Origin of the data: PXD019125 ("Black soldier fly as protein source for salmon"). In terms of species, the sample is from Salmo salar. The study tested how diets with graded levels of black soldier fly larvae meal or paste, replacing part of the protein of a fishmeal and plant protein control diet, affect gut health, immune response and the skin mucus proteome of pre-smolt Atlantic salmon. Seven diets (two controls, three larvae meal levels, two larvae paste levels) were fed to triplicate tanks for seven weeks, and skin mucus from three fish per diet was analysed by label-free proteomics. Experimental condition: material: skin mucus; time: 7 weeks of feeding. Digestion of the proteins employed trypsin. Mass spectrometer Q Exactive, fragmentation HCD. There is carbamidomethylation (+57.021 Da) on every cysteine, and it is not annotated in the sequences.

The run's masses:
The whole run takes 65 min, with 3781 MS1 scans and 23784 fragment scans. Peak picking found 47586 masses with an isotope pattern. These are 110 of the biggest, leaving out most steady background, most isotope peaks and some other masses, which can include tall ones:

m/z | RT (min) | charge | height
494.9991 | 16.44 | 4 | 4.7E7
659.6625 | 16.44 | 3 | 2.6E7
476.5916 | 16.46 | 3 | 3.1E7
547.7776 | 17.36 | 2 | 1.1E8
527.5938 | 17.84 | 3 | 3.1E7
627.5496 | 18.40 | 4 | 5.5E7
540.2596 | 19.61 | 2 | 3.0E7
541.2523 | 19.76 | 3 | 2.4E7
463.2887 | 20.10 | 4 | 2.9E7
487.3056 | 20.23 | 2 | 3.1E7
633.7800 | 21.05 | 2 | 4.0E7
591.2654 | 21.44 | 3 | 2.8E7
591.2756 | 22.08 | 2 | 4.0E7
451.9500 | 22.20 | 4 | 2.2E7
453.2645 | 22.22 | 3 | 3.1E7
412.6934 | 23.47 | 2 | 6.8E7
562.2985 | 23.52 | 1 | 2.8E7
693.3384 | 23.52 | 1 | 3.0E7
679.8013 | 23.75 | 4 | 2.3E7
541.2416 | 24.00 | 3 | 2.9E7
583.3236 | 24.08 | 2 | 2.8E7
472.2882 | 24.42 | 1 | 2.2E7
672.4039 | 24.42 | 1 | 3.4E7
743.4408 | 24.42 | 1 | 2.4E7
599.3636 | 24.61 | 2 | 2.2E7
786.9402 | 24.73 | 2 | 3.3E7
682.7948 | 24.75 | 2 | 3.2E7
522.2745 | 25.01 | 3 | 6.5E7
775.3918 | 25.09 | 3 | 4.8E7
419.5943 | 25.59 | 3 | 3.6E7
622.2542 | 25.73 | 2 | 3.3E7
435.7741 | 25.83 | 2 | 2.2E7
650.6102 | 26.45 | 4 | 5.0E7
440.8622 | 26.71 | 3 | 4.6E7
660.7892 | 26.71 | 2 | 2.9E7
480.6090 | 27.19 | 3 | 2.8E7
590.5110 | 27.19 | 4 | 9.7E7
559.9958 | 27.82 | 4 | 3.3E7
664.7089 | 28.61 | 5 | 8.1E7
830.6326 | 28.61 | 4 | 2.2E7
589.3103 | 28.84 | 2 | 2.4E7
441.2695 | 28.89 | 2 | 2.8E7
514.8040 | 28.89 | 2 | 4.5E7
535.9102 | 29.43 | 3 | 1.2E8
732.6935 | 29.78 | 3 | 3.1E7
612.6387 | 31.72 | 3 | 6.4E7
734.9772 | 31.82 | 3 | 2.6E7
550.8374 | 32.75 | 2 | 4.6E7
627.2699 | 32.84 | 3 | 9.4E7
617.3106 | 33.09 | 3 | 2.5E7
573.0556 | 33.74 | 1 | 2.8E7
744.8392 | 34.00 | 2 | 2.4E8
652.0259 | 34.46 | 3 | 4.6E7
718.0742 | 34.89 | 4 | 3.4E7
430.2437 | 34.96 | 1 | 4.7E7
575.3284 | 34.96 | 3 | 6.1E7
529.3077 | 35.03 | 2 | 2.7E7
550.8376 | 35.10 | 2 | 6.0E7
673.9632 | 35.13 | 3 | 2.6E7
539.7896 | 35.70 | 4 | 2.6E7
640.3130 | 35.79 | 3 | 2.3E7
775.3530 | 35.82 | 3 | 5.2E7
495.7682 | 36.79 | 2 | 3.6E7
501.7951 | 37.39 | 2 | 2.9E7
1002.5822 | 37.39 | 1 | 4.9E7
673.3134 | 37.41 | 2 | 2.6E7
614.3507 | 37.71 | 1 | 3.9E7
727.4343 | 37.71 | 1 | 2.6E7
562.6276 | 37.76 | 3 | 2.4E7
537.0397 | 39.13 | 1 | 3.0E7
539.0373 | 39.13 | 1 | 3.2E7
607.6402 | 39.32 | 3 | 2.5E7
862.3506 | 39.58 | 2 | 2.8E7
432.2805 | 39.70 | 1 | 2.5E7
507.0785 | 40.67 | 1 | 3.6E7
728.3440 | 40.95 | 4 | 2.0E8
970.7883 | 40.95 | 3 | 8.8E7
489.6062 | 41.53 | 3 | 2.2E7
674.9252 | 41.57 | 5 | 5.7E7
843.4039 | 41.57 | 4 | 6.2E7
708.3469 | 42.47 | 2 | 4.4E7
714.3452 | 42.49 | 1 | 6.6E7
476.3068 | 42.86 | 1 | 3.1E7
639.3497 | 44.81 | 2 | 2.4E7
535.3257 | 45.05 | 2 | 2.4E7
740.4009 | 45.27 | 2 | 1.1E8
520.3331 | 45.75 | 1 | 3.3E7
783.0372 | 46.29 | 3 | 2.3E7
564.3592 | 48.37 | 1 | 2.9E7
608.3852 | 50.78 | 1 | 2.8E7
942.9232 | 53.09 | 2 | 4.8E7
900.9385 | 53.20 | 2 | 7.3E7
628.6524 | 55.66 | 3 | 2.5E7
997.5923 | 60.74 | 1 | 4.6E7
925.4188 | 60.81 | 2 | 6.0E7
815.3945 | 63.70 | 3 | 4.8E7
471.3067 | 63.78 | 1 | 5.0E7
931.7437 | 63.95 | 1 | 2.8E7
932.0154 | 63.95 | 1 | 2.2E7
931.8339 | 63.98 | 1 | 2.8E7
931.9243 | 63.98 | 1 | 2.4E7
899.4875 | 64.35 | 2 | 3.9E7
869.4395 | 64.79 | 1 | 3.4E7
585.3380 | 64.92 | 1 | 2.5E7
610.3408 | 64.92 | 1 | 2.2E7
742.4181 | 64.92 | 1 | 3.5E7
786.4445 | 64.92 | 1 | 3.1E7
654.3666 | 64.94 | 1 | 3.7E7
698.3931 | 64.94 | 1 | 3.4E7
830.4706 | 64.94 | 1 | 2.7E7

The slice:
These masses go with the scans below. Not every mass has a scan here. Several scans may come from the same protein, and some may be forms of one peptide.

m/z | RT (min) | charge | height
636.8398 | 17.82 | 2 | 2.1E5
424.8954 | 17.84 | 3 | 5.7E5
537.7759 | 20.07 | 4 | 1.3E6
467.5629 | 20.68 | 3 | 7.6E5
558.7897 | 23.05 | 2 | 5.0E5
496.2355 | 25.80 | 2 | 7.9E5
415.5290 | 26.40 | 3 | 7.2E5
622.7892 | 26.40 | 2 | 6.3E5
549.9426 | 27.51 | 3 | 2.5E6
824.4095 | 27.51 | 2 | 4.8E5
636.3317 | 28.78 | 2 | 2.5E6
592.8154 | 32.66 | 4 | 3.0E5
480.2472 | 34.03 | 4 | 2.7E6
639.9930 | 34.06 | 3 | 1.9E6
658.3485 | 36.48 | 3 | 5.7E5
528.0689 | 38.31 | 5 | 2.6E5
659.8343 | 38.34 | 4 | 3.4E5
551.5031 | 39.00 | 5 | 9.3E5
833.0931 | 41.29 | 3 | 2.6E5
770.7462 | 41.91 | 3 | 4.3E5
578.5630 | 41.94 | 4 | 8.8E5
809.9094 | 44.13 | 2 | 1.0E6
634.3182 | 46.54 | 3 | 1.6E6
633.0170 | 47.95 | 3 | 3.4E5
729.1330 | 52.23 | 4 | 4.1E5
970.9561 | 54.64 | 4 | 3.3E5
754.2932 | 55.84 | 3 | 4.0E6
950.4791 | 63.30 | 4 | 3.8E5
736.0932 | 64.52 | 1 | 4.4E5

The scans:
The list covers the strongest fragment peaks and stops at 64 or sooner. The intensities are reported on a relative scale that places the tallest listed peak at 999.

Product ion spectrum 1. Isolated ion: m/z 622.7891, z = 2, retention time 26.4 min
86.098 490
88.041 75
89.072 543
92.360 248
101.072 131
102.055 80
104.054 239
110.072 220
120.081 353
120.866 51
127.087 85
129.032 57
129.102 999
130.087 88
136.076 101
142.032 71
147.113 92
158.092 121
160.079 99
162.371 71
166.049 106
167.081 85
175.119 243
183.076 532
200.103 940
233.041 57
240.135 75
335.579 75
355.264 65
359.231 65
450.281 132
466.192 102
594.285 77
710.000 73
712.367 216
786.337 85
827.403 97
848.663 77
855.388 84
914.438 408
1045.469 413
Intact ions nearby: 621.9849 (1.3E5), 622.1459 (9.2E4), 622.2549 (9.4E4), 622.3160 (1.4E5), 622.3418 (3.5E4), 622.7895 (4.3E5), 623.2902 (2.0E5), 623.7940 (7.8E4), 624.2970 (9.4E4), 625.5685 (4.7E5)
Fragment ions: y1+ +K at 147.113; y3+ +RF at 450.281; y5+ +FD at 712.367; y6+ +D at 827.403; y7+ +S at 914.438; y8+ +M at 1045.469; b2+ +AQ at 200.103; y1-H2O+ at 129.102; y1-NH3+ at 130.087; b2-NH3+ at 183.076; immonium D at 88.041; immonium Q at 101.072; immonium M at 104.054; immonium F at 120.081
Best match: AQMSDFDRFK
Confidence: 0.99
Protein: Large ribosomal subunit protein eL14 (LOC106570647, A0ABM3CSX7)

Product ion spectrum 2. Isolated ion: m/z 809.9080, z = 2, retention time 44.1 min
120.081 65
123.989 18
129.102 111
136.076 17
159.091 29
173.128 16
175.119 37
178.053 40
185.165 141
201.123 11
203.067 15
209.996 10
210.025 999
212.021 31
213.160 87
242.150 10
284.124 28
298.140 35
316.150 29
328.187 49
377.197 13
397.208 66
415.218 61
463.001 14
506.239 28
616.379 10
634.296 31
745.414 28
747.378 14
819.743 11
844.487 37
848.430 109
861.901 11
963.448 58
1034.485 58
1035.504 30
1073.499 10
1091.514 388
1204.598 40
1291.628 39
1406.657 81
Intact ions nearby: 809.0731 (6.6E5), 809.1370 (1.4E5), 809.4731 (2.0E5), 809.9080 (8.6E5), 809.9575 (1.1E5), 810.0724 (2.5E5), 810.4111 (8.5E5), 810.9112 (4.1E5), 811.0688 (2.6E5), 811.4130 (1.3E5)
Fragment ions: y1+ +R at 175.119; y3+ +MA at 377.197; y4+ +E at 506.239; y5+ +Q at 634.296; y6+ +L at 747.378; y7+ +T at 848.430; y8+ +D at 963.448; y9+ +A at 1034.485; y10+ +G at 1091.514; y11+ +I at 1204.598; y12+ +S at 1291.628; y13+ +D at 1406.657; b2+ +LV at 213.160; b3+ +D at 328.187; b4+ +S at 415.218; y10-H2O+ at 1073.499; b4-H2O+ at 397.208; a2+ at 185.165; SI-CO internal at 173.128; SI internal at 201.123; DS internal at 203.067; LQ internal at 242.150; DSI-H2O internal at 298.140; DSI internal at 316.150
Best match: LVDSIGADTLQEMAR
Confidence: 0.99
Protein: Major vault protein (LOC100380384, A0ABM3DSQ7)

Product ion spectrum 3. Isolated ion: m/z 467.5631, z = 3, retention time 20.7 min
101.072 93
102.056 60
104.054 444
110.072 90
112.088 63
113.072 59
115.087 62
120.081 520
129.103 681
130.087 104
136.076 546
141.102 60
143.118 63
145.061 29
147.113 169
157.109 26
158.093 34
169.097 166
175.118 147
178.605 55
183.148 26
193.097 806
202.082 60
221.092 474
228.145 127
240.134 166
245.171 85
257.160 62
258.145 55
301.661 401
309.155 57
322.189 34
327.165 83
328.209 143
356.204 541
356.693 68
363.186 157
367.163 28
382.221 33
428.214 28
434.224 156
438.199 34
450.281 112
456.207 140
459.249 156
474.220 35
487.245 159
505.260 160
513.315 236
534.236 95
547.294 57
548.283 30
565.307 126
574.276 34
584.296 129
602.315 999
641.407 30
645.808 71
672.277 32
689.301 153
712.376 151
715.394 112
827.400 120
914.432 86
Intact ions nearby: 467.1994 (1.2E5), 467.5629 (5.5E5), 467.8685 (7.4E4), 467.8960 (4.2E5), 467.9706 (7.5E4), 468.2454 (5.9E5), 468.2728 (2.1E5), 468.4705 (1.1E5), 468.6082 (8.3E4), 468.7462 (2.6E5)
Against scan 1, this peptide measures about 156.10 Da heavier. The peaks in common include that scan's y1+, y3+, y5+, y6+ and y7+. Moved by the same mass: that scan's b2+ to 356.204 (b3+ here).
Fragment ions: y1+ +K at 147.113; y3+ +RF at 450.281; y4+ +D at 565.307; y5+ +F at 712.376; y5++ at 356.693; y6+ +D at 827.400; y7+ +S at 914.432; b2+ +RA at 228.145; b3+ +Q at 356.204; b3++ at 178.605; b4+ +M at 487.245; b5+ +S at 574.276; b6+ +D at 689.301; y1-H2O+ at 129.103; y1-NH3+ at 130.087; y4-H2O+ at 547.294; y4-NH3+ at 548.283; b6-NH3+ at 672.277; a3+ at 328.209; a4+ at 459.249; immonium Q at 101.072; immonium M at 104.054; immonium R-NH3 at 112.088; immonium F at 120.081
Best match: RAQMSDFDRFK
Confidence: 0.99
Protein: Large ribosomal subunit protein eL14 (LOC106570647, A0ABM3CSX7)

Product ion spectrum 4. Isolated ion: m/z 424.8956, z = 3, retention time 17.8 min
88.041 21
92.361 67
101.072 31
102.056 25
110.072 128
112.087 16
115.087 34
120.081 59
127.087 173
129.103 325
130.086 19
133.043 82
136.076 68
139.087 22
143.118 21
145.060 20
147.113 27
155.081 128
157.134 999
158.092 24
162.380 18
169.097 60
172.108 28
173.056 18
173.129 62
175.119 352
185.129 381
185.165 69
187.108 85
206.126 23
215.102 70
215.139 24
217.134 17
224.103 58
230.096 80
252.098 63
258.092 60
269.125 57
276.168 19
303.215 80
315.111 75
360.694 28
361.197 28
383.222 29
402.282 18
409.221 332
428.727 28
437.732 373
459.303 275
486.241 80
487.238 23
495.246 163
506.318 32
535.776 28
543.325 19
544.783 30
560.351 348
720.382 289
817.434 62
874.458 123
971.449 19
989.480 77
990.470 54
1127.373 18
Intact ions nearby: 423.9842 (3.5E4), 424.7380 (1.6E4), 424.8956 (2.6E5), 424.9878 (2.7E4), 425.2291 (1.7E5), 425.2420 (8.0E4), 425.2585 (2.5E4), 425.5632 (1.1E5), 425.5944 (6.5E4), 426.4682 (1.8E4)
Fragment ions: y1+ +R at 175.119; y2+ +K at 303.215; y3+ +V at 402.282; y4+ +G at 459.303; y5+ +T at 560.351; y6+ +C at 720.382; y6++ at 360.694; y7+ +P at 817.434; y7++ at 409.221; y8+ +G at 874.458; y8++ at 437.732; y9+ +D at 989.480; y9++ at 495.246; y10++ +V at 544.783; b2+ +AL at 185.129; y1-NH3+ at 158.092; y5-NH3+ at 543.325; y8-H2O++ at 428.727; y9-H2O++ at 486.241; y10-H2O++ at 535.776; a2+ at 157.134; GP-CO internal at 127.087; DG-CO internal at 145.060; GP internal at 155.081; DG internal at 173.056; VD-CO internal at 187.108; VD internal at 215.102; PC-CO internal at 230.096; PC internal at 258.092; GPC internal at 315.111; immonium D at 88.041; immonium R-NH3 at 112.087; immonium C(cam) at 133.043
Best match: ALVDGPCTGVKR
Confidence: 0.99
Protein: Large ribosomal subunit protein eL14 (LOC106570647, A0ABM3CSX7)

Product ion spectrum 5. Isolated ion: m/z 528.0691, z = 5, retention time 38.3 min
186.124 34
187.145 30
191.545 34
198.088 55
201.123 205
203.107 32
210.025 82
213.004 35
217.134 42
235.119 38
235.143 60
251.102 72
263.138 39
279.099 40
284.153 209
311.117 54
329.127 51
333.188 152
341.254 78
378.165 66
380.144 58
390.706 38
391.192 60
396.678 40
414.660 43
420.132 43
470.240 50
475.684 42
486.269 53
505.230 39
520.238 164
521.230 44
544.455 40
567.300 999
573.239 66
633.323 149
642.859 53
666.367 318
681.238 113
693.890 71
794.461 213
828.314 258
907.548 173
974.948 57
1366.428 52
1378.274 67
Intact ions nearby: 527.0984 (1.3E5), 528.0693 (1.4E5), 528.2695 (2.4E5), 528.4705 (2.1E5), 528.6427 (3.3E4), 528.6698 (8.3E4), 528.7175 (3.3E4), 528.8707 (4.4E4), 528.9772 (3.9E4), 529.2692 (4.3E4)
Fragment ions: y3+ +SAR at 333.188; y5+ +PH at 567.300; y5++ at 284.153; y6+ +V at 666.367; y7+ +K at 794.461; y8+ +I at 907.548; y11++ +DYV at 642.859; b2-H2O+ at 198.088; b3-H2O+ at 329.127; PH internal at 235.119; YV-CO internal at 235.143; DY-CO internal at 251.102; YV internal at 263.138; DY internal at 279.099; VIK internal at 341.254; DYV internal at 378.165; TDY internal at 380.144
Best match: QSMPFKCMQLTDYVIKVPHSAR
Confidence: 0.90
Protein: Large ribosomal subunit protein eL14 (LOC106570647, A0ABM3CSX7)

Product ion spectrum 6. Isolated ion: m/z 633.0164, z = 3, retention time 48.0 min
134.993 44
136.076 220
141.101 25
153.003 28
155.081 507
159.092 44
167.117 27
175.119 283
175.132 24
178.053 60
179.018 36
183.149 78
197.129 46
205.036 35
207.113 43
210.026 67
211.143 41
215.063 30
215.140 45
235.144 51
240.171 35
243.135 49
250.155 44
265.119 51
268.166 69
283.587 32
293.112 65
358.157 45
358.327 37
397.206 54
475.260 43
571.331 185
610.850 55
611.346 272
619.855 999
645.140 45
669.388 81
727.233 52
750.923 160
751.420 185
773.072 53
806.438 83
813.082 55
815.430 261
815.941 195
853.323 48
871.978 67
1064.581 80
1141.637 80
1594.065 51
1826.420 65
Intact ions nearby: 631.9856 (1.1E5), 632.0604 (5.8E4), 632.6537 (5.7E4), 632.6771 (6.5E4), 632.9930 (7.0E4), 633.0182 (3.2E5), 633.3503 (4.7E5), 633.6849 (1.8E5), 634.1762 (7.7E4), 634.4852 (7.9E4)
Fragment ions: y1+ +R at 175.119; y10+ at 1141.637; y10++ at 571.331; y11++ +P at 619.855; y12++ +V at 669.388; y13++ +Y at 750.923; y14++ +E at 815.430; y15++ +I at 871.978; b2+ +GP at 155.081; b3+ +I at 268.166; b4+ +E at 397.206; y11-H2O++ at 610.850; y11-NH3++ at 611.346; y14-H2O++ at 806.438; b3-H2O+ at 250.155; a3+ at 240.171; PI-CO internal at 183.149; VP internal at 197.129; PI internal at 211.143; IE-CO internal at 215.140; IE internal at 243.135; EY-CO internal at 265.119; EY internal at 293.112; immonium Y at 136.076; y13++ isotope at 751.420
Best match: GPIEYVPPAAVEVMLRR
Confidence: 0.90
Protein: Major vault protein (LOC100380384, A0ABM3DSQ7)

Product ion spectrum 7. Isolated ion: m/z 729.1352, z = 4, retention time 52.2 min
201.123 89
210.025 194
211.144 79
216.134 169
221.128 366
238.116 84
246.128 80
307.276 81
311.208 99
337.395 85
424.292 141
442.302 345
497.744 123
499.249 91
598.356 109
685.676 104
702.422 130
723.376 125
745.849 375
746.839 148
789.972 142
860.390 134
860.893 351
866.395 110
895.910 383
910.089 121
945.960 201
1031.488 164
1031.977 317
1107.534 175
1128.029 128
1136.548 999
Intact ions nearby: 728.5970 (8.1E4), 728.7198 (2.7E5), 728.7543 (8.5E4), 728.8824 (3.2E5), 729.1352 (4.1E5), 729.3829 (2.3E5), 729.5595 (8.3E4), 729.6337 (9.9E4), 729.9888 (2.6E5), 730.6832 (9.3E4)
Fragment ions: y8++ at 497.744; y12++ at 745.849; y14++ +TQ at 860.390; y15++ +A at 895.910; y18++ +GDV at 1031.488; y20++ +PI at 1136.548; y20-NH3++ at 1128.029; b14-H2O++ at 702.422; LSKL internal at 442.302; y14++ isotope at 860.893
Best match: VVLSKLPIGDVATQYFADRDLFCAGR with an M+2 precursor
Confidence: 0.60
Protein: T-complex protein 1 subunit eta (cct7, A0A1S3NA46), if the peptide is right

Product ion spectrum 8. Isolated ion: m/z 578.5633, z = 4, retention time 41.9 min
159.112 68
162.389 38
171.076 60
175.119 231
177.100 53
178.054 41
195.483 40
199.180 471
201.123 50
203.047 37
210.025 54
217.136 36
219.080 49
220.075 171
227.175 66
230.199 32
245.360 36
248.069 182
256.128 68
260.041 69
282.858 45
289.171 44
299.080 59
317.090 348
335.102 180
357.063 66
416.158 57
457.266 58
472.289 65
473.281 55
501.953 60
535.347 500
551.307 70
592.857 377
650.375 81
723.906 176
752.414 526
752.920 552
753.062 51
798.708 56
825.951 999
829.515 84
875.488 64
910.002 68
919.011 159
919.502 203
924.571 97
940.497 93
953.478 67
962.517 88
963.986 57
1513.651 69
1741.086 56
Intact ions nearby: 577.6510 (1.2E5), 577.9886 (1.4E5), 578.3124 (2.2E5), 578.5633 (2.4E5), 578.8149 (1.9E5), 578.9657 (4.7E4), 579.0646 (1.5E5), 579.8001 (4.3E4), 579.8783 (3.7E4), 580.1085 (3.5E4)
Fragment ions: y1+ +R at 175.119; y4+ +PSL at 472.289; y9++ at 535.347; y10++ +D at 592.857; y11++ +D at 650.375; y12++ +F at 723.906; y13++ +G at 752.414; y13+++ at 501.953; y14++ +F at 825.951; y15++ +V at 875.488; y16++ +S at 919.011; y17++ +S at 962.517; b2+ +II at 227.175; y8-NH3+ at 924.571; y16-H2O++ at 910.002; a2+ at 199.180; TV internal at 201.123; CS-CO internal at 220.075; CS internal at 248.069; CSS-H2O internal at 317.090; CSS internal at 335.102; y13++ isotope at 752.920
Best match: IICSSVFGFDDKLTVRPSLR with an M+1 precursor
Confidence: 0.99
Protein: Major vault protein (LOC100380384, A0ABM3DSQ7)

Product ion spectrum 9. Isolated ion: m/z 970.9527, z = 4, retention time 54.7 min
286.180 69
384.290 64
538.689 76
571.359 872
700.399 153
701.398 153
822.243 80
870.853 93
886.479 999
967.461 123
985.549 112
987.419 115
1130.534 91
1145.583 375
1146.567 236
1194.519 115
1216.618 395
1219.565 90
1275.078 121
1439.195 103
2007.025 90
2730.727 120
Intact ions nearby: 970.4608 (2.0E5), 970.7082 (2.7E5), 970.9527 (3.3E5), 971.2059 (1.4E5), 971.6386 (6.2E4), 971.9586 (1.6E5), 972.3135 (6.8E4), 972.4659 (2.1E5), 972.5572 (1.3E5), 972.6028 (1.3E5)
Fragment ions: y5+ at 571.359; y5++ at 286.180; y6+ +E at 700.399; y7+ +W at 886.479; y8+ +V at 985.549; y9+ +C at 1145.583; y10+ +A at 1216.618; b9+ at 967.461; b10+ +Y at 1130.534; b18++ at 987.419; y6+ isotope at 701.398
Best match: AKHAQGGMWYGVDVN(+0.98)NEDIADNYLACVWEPSIVR with an M+2 precursor
Confidence: 0.30
Close rivals: AKHAQGGMWYGVDVNN(+0.98)EDIADNYLACVWEPSIVR with an M+2 precursor, probability 0.30; AKHAQGGMWYGVDVNNEDIADN(+0.98)YLACVWEPSIVR with an M+2 precursor, probability 0.15; AKHAQGGMWYGVDVNNEDIADNYLACVWEPSIVR with an M+3 precursor, probability 0.10
Either deamidation, or the instrument picked a heavier isotope.
Protein: T-complex protein 1 subunit eta (cct7, A0A1S3NA46)

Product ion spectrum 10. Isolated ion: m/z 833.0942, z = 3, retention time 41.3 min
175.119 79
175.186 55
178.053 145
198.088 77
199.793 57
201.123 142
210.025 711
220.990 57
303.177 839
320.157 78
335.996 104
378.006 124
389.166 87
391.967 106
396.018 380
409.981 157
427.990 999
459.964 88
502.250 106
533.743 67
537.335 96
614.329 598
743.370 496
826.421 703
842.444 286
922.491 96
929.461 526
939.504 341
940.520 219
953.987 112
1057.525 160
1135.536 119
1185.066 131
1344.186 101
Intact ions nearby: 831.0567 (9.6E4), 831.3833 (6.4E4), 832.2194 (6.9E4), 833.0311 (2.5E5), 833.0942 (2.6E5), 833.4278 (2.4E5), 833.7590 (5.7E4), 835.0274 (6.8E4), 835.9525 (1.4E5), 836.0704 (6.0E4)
Fragment ions: y1+ +R at 175.119; y2+ +Q at 303.177; y5+ +PVD at 614.329; y6+ +E at 743.370; y7+ +V at 842.444; y8+ +S at 929.461; y9+ +Q at 1057.525; b7+ at 826.421; b8+ +I at 939.504; SL internal at 201.123; SSVD internal at 389.166
Best match: FHQNSLVISSVDIQSVEPVDQR
Confidence: 0.90
Protein: Major vault protein (LOC100380384, A0ABM3DSQ7)

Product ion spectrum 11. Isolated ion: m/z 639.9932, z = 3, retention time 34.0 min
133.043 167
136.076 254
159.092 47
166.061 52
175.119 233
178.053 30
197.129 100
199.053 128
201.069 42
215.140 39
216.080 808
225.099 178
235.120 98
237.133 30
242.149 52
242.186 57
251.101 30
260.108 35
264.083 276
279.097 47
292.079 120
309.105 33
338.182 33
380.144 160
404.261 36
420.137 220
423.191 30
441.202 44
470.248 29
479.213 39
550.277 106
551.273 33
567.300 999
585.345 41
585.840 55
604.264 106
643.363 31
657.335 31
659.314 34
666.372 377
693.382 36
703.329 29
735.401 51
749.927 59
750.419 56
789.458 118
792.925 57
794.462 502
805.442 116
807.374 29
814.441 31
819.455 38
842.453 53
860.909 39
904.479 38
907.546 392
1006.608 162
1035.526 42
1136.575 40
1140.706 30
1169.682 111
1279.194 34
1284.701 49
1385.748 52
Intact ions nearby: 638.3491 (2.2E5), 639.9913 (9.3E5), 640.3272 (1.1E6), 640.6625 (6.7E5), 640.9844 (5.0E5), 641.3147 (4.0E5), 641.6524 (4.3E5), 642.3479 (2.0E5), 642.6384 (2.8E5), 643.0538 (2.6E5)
Against scan 5, the neutral mass is about 718.35 Da lighter. The peaks in common include scan 5's y5+, y6+, y7+ and y8+.
Fragment ions: y1+ +R at 175.119; y4+ +HSA at 470.248; y5+ +P at 567.300; y6+ +V at 666.372; y7+ +K at 794.462; y8+ +I at 907.546; y9+ +V at 1006.608; y10+ +Y at 1169.682; y10++ at 585.345; y11+ +D at 1284.701; y12+ +T at 1385.748; y12++ at 693.382; y13++ +L at 749.927; b2+ +CM at 292.079; b3+ +Q at 420.137; y5-NH3+ at 550.277; y14-NH3++ at 805.442; a1+ at 133.043; a2+ at 264.083; VP internal at 197.129; LT internal at 215.140; PH internal at 235.120; QL internal at 242.149; IK internal at 242.186; DY-CO internal at 251.101; MQ internal at 260.108; DY internal at 279.097; TDY internal at 380.144; TDYV internal at 479.213; immonium Y at 136.076
Best match: CMQLTDYVIKVPHSAR
Confidence: 0.99
Protein: Large ribosomal subunit protein eL14 (LOC106570647, A0ABM3CSX7)
Likely also present: SHLNFWTMDGNTLTKR (3+, m/z 640.98): b2+ at 225.099; b3+ at 338.182; y3+ at 404.261; y7+ at 789.458; y8+ at 904.479; y9+ at 1035.526; y10+ at 1136.575

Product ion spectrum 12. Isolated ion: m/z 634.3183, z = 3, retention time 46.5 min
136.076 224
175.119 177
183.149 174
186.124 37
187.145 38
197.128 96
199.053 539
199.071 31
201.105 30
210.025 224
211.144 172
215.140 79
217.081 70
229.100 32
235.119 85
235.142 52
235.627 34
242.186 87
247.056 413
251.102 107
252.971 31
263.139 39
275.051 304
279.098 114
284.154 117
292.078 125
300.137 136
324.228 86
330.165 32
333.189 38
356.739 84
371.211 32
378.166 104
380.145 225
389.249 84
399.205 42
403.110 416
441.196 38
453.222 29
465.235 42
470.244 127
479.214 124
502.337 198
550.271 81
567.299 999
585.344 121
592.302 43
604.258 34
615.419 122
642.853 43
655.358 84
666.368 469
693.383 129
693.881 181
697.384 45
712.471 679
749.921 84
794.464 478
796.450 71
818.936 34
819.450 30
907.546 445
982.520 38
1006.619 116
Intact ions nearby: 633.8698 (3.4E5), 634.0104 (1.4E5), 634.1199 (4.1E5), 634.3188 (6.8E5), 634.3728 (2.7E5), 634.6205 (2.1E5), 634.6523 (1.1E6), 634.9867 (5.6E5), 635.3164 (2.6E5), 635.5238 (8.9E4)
Against scan 11, this peptide measures about 17.02 Da lighter. Shared peaks include scan 11's y5+, y6+, y7+, y8+, y9+, y10++, y12++ and y13++. Shifted by that mass: scan 11's b3+ to 403.110.
Fragment ions: y1+ +R at 175.119; y3+ +SA at 333.189; y4+ +H at 470.244; y4++ at 235.627; y5+ +P at 567.299; y5++ at 284.154; y6+ +V at 666.368; y7+ +K at 794.464; y8+ +I at 907.546; y9+ +V at 1006.619; y10++ +Y at 585.344; y11++ +D at 642.853; y12++ +T at 693.383; y13++ +L at 749.921; b2+ +CM at 292.078; b3+ +Q(-17.03) at 403.110; y4-NH3+ at 453.222; y5-NH3+ at 550.271; LT-CO internal at 187.145; VP internal at 197.128; TD-H2O internal at 199.071; LT internal at 215.140; TD internal at 217.081; PH internal at 235.119; YV-CO internal at 235.142; IK internal at 242.186; DY-CO internal at 251.102; YV internal at 263.139; DY internal at 279.098; LTD internal at 330.165; DYV internal at 378.166; TDY internal at 380.145; Q(-17.03)LTD internal at 441.196; TDYV internal at 479.214; immonium Y at 136.076; y12++ isotope at 693.881
Best match: CMQ(-17.03)LTDYVIKVPHSAR
Confidence: 0.75
Protein: Large ribosomal subunit protein eL14 (LOC106570647, A0ABM3CSX7), if the peptide is right

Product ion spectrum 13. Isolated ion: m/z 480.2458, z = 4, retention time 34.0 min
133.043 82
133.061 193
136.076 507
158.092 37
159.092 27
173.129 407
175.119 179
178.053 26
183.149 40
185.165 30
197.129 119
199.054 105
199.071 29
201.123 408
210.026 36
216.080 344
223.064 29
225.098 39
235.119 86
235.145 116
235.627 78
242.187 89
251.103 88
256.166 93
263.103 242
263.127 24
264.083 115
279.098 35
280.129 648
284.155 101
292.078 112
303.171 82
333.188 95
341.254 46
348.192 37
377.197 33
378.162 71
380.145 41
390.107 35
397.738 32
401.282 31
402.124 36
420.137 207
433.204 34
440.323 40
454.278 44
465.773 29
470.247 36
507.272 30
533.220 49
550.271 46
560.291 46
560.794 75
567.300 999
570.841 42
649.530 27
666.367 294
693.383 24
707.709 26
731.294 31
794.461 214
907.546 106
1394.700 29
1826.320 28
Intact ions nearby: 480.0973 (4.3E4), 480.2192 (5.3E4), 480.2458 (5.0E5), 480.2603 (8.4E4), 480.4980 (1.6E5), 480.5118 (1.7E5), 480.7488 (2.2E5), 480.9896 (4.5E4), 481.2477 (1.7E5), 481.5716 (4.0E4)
The same neutral mass as scan 11, in a different charge state and at about the same time. Recurring here: scan 11's b3+, y1+, y4+, y5+, y6+, y7+, y8+ and y12++.
Fragment ions: y1+ +R at 175.119; y3+ +SA at 333.188; y4+ +H at 470.247; y4++ at 235.627; y5+ +P at 567.300; y5++ at 284.155; y6+ +V at 666.367; y7+ +K at 794.461; y7++ at 397.738; y8+ +I at 907.546; y8++ at 454.278; y12++ at 693.383; b2+ +CM at 292.078; b3+ +Q at 420.137; b4+ +L at 533.220; y1-NH3+ at 158.092; y5-NH3+ at 550.271; b3-H2O+ at 402.124; a1+ at 133.043; a2+ at 264.083; VP internal at 197.129; HS internal at 225.098; PH internal at 235.119; IK internal at 242.187; DY-CO internal at 251.103; DY internal at 279.098; VIK internal at 341.254; TDY internal at 380.145; VIKV internal at 440.323; immonium Y at 136.076
Best match: CMQLTDYVIKVPHSAR
Confidence: 0.99
Protein: Large ribosomal subunit protein eL14 (LOC106570647, A0ABM3CSX7)

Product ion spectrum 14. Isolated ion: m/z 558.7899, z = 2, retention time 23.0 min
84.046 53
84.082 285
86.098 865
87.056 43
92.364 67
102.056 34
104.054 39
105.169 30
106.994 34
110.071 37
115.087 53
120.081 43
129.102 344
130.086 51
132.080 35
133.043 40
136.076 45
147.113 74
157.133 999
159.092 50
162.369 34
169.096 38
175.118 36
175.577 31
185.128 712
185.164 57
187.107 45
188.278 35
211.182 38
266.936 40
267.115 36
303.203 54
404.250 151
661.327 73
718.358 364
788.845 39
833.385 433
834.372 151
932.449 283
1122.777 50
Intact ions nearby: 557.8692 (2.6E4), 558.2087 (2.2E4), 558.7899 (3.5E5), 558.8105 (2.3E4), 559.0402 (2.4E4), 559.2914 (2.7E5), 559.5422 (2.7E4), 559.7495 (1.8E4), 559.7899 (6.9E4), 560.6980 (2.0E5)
Against scan 4, the neutral mass is about 156.10 Da lighter. Shared peaks include that scan's b2+. Shifted by that mass: that scan's y2+ to 147.113 (y1+ here), y4+ to 303.203 (y3+ here), y5+ to 404.250 (y4+ here), y7+ to 661.327 (y6+ here), y8+ to 718.358 (y7+ here).
Fragment ions: y1+ +K at 147.113; y3+ +GV at 303.203; y4+ +T at 404.250; y6+ +PC at 661.327; y7+ +G at 718.358; y8+ +D at 833.385; y9+ +V at 932.449; b2+ +AL at 185.128; y1-H2O+ at 129.102; y1-NH3+ at 130.086; a2+ at 157.133; immonium K-NH3 at 84.082; immonium L/I at 86.098; immonium C(cam) at 133.043
Best match: ALVDGPCTGVK
Confidence: 0.99
Protein: Large ribosomal subunit protein eL14 (LOC106570647, A0ABM3CSX7)

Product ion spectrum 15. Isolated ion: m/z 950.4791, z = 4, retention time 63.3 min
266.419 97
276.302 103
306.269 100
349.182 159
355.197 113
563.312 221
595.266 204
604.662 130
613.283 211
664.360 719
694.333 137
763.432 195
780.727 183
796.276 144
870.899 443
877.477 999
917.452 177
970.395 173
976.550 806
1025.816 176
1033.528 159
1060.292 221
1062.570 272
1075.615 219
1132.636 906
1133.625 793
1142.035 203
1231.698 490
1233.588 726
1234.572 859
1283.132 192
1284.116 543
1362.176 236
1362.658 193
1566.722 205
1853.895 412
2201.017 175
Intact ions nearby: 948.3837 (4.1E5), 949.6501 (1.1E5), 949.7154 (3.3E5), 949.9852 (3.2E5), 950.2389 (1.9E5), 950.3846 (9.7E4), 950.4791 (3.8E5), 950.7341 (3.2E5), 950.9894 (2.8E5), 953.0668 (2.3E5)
Fragment ions: y3+ +SSR at 349.182; y5+ +TL at 563.312; y6+ +T at 664.360; y7+ +V at 763.432; y8+ +N at 877.477; y9+ +V at 976.550; y10+ +V at 1075.615; y11+ +G at 1132.636; y12+ +V at 1231.698; b15++ at 870.899; b16+ +I at 1853.895; b22++ at 1233.588; b23++ +V at 1283.132; PSVA internal at 355.197; PSVAEE internal at 613.283
Best match: TGEEWLVTMAEREAHIPSVAEEVVGVVNVTTLSSR with an M+3 precursor
Confidence: 0.90
Protein: Major vault protein (LOC100380384, A0ABM3DSQ7)

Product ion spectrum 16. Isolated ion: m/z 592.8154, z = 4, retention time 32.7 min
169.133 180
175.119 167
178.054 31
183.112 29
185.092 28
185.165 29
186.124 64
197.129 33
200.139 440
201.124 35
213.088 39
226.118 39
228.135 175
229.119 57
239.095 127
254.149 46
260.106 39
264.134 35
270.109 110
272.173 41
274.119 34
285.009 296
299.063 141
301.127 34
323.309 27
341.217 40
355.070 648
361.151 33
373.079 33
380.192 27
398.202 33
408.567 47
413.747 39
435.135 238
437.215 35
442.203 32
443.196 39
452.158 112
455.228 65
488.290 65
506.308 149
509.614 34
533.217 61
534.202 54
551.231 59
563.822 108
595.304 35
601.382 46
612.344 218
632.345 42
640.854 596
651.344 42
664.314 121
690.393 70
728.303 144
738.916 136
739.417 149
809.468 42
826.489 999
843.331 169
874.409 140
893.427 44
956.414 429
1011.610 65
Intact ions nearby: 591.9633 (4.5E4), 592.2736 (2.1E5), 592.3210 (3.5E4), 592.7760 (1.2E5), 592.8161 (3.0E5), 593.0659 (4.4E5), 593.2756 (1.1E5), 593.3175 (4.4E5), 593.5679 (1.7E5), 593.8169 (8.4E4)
Fragment ions: y1+ +R at 175.119; y4+ +GQK at 488.290; y5+ +L at 601.382; y7+ +PQ at 826.489; y7++ at 413.747; y9+ +GK at 1011.610; y9++ at 506.308; y10++ +D at 563.822; y11++ +P at 612.344; y11+++ at 408.567; y12++ +G at 640.854; y13++ +V at 690.393; y14++ +P at 738.916; b3+ +QYC at 452.158; b4+ +V at 551.231; b5+ +I at 664.314; y7-NH3+ at 809.468; y12-NH3++ at 632.345; b2-H2O+ at 274.119; b3-NH3+ at 435.135; b4-H2O+ at 533.217; b4-NH3+ at 534.202; b7-H2O+ at 874.409; a2+ at 264.134; PV-CO internal at 169.133; DP-CO internal at 185.092; GK internal at 186.124; PV internal at 197.129; LD-CO internal at 201.124; DP internal at 213.088; PQ internal at 226.118; LD internal at 229.119; PVG internal at 254.149; CV internal at 260.106; GPD internal at 270.109; PDGK internal at 398.202; y14++ isotope at 739.417
Best match: QYCVILDPVGPDGKPQLGQKR
Confidence: 0.99
Protein: Major vault protein (LOC100380384, A0ABM3DSQ7)

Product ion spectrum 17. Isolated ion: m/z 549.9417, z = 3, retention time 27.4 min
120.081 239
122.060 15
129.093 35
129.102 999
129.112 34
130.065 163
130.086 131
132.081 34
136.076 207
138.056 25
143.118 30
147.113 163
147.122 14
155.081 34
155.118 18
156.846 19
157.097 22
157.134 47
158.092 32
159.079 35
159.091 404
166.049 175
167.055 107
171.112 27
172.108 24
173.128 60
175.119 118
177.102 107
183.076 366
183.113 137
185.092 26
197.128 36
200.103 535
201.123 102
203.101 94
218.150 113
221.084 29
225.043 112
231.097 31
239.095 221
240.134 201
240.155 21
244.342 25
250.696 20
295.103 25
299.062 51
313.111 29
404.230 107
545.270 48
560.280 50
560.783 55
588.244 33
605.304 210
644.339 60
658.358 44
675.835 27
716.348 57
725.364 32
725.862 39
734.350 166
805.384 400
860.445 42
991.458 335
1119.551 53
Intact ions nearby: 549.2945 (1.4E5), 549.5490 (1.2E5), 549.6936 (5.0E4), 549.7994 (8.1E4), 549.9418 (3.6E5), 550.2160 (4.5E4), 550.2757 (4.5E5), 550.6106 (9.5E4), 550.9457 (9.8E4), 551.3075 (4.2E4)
Fragment ions: y1+ +K at 147.113; y2+ +A at 218.150; y3+ +W at 404.230; y5+ +SN at 605.304; y6+ +E at 734.350; y7+ +A at 805.384; y8+ +W at 991.458; y9+ +K at 1119.551; y9++ at 560.280; b2+ +AQ at 200.103; y1-H2O+ at 129.102; y1-NH3+ at 130.086; y2-NH3+ at 201.123; b2-NH3+ at 183.076; a2+ at 172.108; TE-CO internal at 203.101; TE internal at 231.097; TEKW internal at 545.270; immonium W at 159.091; y9++ isotope at 560.783
Best match: AQVTEKWAESNWAK
Confidence: 0.99
Protein: Large ribosomal subunit protein eL14 (LOC106570647, A0ABM3CSX7)

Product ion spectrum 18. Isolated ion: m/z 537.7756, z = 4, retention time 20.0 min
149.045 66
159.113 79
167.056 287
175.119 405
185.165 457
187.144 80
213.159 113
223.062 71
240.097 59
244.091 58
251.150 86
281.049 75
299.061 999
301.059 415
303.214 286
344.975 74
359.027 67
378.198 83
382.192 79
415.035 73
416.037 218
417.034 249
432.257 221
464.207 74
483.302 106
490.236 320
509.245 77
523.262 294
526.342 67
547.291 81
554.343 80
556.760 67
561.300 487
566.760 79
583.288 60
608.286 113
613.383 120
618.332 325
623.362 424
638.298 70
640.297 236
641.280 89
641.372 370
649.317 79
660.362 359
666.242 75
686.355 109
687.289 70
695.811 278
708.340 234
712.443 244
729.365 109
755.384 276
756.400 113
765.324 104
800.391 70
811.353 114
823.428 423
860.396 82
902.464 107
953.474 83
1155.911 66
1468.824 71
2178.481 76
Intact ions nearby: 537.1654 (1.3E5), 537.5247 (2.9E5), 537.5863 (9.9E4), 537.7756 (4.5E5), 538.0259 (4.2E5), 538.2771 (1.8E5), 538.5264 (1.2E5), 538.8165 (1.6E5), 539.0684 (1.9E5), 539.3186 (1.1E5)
Fragment ions: y1+ +R at 175.119; y4+ +NSN at 490.236; y5+ +K at 618.332; y6+ +H at 755.384; y6++ at 378.198; y7+ +F at 902.464; y8++ +D at 509.245; y9++ +D at 566.760; y10++ +F at 640.297; b5+ at 483.302; b6+ +A at 554.343; b7+ +S at 641.372; y11-NH3++ at 695.811; b7-H2O+ at 623.362; a6+ at 526.342
Best match: VRGAVASVQFDDFHKNSNR with an M+1 precursor
Confidence: 0.99
Protein: Major vault protein (LOC100380384, A0ABM3DSQ7)

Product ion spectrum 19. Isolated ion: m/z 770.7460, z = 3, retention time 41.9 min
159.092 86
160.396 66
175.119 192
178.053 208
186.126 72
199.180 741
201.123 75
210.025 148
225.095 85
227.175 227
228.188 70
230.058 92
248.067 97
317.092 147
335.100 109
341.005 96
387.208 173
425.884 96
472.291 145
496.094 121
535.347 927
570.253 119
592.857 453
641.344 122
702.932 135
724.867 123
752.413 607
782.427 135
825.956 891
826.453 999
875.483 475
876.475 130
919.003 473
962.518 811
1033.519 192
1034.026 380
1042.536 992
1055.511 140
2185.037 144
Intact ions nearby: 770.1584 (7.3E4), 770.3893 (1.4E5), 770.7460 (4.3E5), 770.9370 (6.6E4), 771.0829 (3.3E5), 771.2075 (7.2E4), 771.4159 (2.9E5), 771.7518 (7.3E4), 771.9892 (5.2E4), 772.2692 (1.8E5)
Fragment ions: y1+ +R at 175.119; y4+ +PSL at 472.291; y9++ at 535.347; y10++ +D at 592.857; y13++ +GFD at 752.413; y14++ +F at 825.956; y15++ +V at 875.483; y16++ +S at 919.003; y17++ +S at 962.518; y18++ +C at 1042.536; b2+ +II at 227.175; b3+ +C at 387.208; y18-H2O++ at 1033.519; y18-NH3++ at 1034.026; a2+ at 199.180; TV internal at 201.123; CSS-H2O internal at 317.092; CSS internal at 335.100; y14++ isotope at 826.453
Best match: IICSSVFGFDDKLTVRPSLR
Confidence: 0.99
Protein: Major vault protein (LOC100380384, A0ABM3DSQ7)

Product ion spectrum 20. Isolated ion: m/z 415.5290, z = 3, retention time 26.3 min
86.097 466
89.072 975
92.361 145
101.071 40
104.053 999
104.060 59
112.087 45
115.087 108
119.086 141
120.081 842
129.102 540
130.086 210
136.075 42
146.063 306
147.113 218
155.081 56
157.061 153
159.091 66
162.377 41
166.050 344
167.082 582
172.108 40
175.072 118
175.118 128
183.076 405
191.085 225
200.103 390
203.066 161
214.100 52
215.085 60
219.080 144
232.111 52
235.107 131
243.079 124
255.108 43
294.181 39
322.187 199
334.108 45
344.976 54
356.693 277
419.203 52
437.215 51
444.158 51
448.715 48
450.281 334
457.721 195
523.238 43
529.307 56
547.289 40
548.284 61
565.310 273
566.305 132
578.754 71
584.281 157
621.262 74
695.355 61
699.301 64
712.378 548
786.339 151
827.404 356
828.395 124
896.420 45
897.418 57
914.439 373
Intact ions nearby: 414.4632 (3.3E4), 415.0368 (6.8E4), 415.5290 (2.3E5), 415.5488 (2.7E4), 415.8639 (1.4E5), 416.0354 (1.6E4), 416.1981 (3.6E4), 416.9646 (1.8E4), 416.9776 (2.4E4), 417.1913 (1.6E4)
The same neutral mass as scan 1, at another charge and at about the same time. Shared peaks include scan 1's b2+, y1+, y3+, y5+, y6+ and y7+.
Fragment ions: y1+ +K at 147.113; y2+ +F at 294.181; y3+ +R at 450.281; y4+ +D at 565.310; y5+ +F at 712.378; y5++ at 356.693; y6+ +D at 827.404; y7+ +S at 914.439; y7++ at 457.721; y8++ +M at 523.238; b2+ +AQ at 200.103; y1-H2O+ at 129.102; y1-NH3+ at 130.086; y4-NH3+ at 548.284; y5-NH3+ at 695.355; y7-H2O+ at 896.420; y7-NH3+ at 897.418; y7-H2O++ at 448.715; y9-NH3++ at 578.754; b2-NH3+ at 183.076; a2+ at 172.108; SD-CO internal at 175.072; MS-CO internal at 191.085; SD internal at 203.066; MS internal at 219.080; MSD internal at 334.108; FDR internal at 419.203; immonium Q at 101.071; immonium M at 104.053; immonium R-NH3 at 112.087; immonium F at 120.081
Best match: AQMSDFDRFK
Confidence: 0.99
Protein: Large ribosomal subunit protein eL14 (LOC106570647, A0ABM3CSX7)

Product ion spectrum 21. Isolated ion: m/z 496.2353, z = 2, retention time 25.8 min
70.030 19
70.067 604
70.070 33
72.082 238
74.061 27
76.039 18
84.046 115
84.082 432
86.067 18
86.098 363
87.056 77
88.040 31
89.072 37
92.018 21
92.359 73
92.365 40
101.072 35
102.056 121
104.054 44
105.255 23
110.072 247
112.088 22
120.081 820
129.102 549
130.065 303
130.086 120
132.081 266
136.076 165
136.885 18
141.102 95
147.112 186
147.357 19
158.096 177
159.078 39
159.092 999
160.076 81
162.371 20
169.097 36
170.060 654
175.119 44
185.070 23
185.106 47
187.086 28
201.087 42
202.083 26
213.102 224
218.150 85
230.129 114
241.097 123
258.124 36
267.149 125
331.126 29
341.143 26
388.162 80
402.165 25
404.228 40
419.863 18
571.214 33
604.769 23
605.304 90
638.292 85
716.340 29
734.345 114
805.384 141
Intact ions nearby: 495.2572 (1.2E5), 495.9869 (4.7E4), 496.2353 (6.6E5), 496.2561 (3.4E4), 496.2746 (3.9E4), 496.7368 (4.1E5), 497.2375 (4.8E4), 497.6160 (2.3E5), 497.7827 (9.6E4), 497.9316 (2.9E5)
Relative to scan 17, this peptide measures about 656.35 Da lighter. The peaks in common include that scan's y1+, y2+, y3+, y5+, y6+ and y7+.
Fragment ions: y1+ +K at 147.112; y2+ +A at 218.150; y3+ +W at 404.228; y5+ +SN at 605.304; y6+ +E at 734.345; y7+ +A at 805.384; b2+ +WA at 258.124; y1-H2O+ at 129.102; y1-NH3+ at 130.086; y6-H2O+ at 716.340; b5-NH3+ at 571.214; a2+ at 230.129; ESN internal at 331.126; SNW internal at 388.162; AESN internal at 402.165; immonium E-H2O at 84.046; immonium K-NH3 at 84.082; immonium N at 87.056; immonium E at 102.056; immonium W at 159.092
Best match: WAESNWAK
Confidence: 0.99
Protein: Large ribosomal subunit protein eL14 (LOC106570647, A0ABM3CSX7)

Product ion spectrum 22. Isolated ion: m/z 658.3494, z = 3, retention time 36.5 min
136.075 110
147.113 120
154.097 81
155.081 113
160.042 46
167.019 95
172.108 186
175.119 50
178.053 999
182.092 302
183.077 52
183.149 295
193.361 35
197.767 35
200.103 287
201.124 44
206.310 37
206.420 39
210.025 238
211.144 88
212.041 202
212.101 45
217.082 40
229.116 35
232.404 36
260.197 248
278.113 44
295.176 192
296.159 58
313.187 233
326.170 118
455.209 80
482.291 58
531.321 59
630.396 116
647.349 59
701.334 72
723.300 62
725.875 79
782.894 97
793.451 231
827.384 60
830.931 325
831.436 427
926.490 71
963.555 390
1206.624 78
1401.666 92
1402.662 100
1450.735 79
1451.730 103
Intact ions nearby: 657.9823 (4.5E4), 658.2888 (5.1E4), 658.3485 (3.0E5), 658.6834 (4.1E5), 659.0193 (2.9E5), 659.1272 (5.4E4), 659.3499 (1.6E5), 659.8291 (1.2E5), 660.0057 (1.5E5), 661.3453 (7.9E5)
Fragment ions: y1+ +K at 147.113; y2+ +I at 260.197; y4+ +RD at 531.321; y5+ +V at 630.396; y6+ +Y at 793.451; y8+ +GI at 963.555; y8++ at 482.291; y10+ +NE at 1206.624; y12+ +DE at 1450.735; y12++ at 725.875; y14++ +PL at 830.931; b2+ +QA at 200.103; b3+ +I at 313.187; b2-H2O+ at 182.092; b2-NH3+ at 183.077; b3-H2O+ at 295.176; b3-NH3+ at 296.159; a2+ at 172.108; IP-CO internal at 183.149; IP internal at 211.144; PLD internal at 326.170; immonium Y at 136.075; y14++ isotope at 831.436; y12+ isotope at 1451.730
Best match: QAIPLDENEGIYVRDIK
Confidence: 0.99
Protein: Major vault protein (LOC100380384, A0ABM3DSQ7)

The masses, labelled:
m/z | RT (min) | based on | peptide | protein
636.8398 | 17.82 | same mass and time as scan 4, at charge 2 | ALVDGPCTGVKR | Large ribosomal subunit protein eL14 (A0ABM3CSX7)
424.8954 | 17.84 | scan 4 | ALVDGPCTGVKR | Large ribosomal subunit protein eL14 (A0ABM3CSX7)
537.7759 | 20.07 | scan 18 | VRGAVASVQFDDFHKNSNR with an M+1 precursor | Major vault protein (A0ABM3DSQ7)
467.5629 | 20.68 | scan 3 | RAQMSDFDRFK | Large ribosomal subunit protein eL14 (A0ABM3CSX7)
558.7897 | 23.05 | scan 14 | ALVDGPCTGVK | Large ribosomal subunit protein eL14 (A0ABM3CSX7)
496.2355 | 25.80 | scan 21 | WAESNWAK | Large ribosomal subunit protein eL14 (A0ABM3CSX7)
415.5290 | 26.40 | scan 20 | AQMSDFDRFK | Large ribosomal subunit protein eL14 (A0ABM3CSX7)
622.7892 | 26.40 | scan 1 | AQMSDFDRFK | Large ribosomal subunit protein eL14 (A0ABM3CSX7)
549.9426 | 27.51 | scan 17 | AQVTEKWAESNWAK | Large ribosomal subunit protein eL14 (A0ABM3CSX7)
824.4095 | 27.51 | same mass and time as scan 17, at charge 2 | AQVTEKWAESNWAK | Large ribosomal subunit protein eL14 (A0ABM3CSX7)
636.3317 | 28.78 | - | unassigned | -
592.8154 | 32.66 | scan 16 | QYCVILDPVGPDGKPQLGQKR | Major vault protein (A0ABM3DSQ7)
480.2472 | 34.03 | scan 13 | CMQLTDYVIKVPHSAR | Large ribosomal subunit protein eL14 (A0ABM3CSX7)
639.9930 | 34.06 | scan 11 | CMQLTDYVIKVPHSAR | Large ribosomal subunit protein eL14 (A0ABM3CSX7)
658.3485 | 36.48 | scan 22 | QAIPLDENEGIYVRDIK | Major vault protein (A0ABM3DSQ7)
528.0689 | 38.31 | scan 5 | QSMPFKCMQLTDYVIKVPHSAR | Large ribosomal subunit protein eL14 (A0ABM3CSX7)
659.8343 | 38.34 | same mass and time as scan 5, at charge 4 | QSMPFKCMQLTDYVIKVPHSAR | Large ribosomal subunit protein eL14 (A0ABM3CSX7)
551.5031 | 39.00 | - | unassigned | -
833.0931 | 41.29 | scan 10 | FHQNSLVISSVDIQSVEPVDQR | Major vault protein (A0ABM3DSQ7)
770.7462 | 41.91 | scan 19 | IICSSVFGFDDKLTVRPSLR | Major vault protein (A0ABM3DSQ7)
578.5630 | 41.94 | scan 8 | IICSSVFGFDDKLTVRPSLR with an M+1 precursor | Major vault protein (A0ABM3DSQ7)
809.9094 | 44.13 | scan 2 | LVDSIGADTLQEMAR | Major vault protein (A0ABM3DSQ7)
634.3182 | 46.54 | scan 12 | CMQ(-17.03)LTDYVIKVPHSAR (uncertain) | Large ribosomal subunit protein eL14 (A0ABM3CSX7), if the peptide is right
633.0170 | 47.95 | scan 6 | GPIEYVPPAAVEVMLRR | Major vault protein (A0ABM3DSQ7)
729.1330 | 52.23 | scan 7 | VVLSKLPIGDVATQYFADRDLFCAGR with an M+2 precursor (uncertain) | cct7, if the peptide is right
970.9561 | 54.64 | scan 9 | AKHAQGGMWYGVDVN(+0.98)NEDIADNYLACVWEPSIVR with an M+2 precursor (uncertain) | cct7
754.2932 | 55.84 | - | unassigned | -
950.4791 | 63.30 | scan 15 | TGEEWLVTMAEREAHIPSVAEEVVGVVNVTTLSSR with an M+3 precursor | Major vault protein (A0ABM3DSQ7)
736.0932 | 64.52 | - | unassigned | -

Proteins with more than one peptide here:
- Scans 1, 3, 4, 5, 11, 13, 14, 17, 20 and 21: 8 peptides of Large ribosomal subunit protein eL14 (LOC106570647, A0ABM3CSX7). These scans cover residues 45-78, 89-102 and 110-120 of its 147 residues. Scan 12 may belong here too.
- Scans 2, 6, 8, 10, 15, 16, 18, 19 and 22: 8 peptides of Major vault protein (LOC100380384, A0ABM3DSQ7). These scans cover residues 260-315, 394-427, 609-669 and 818-832 of its 878 residues.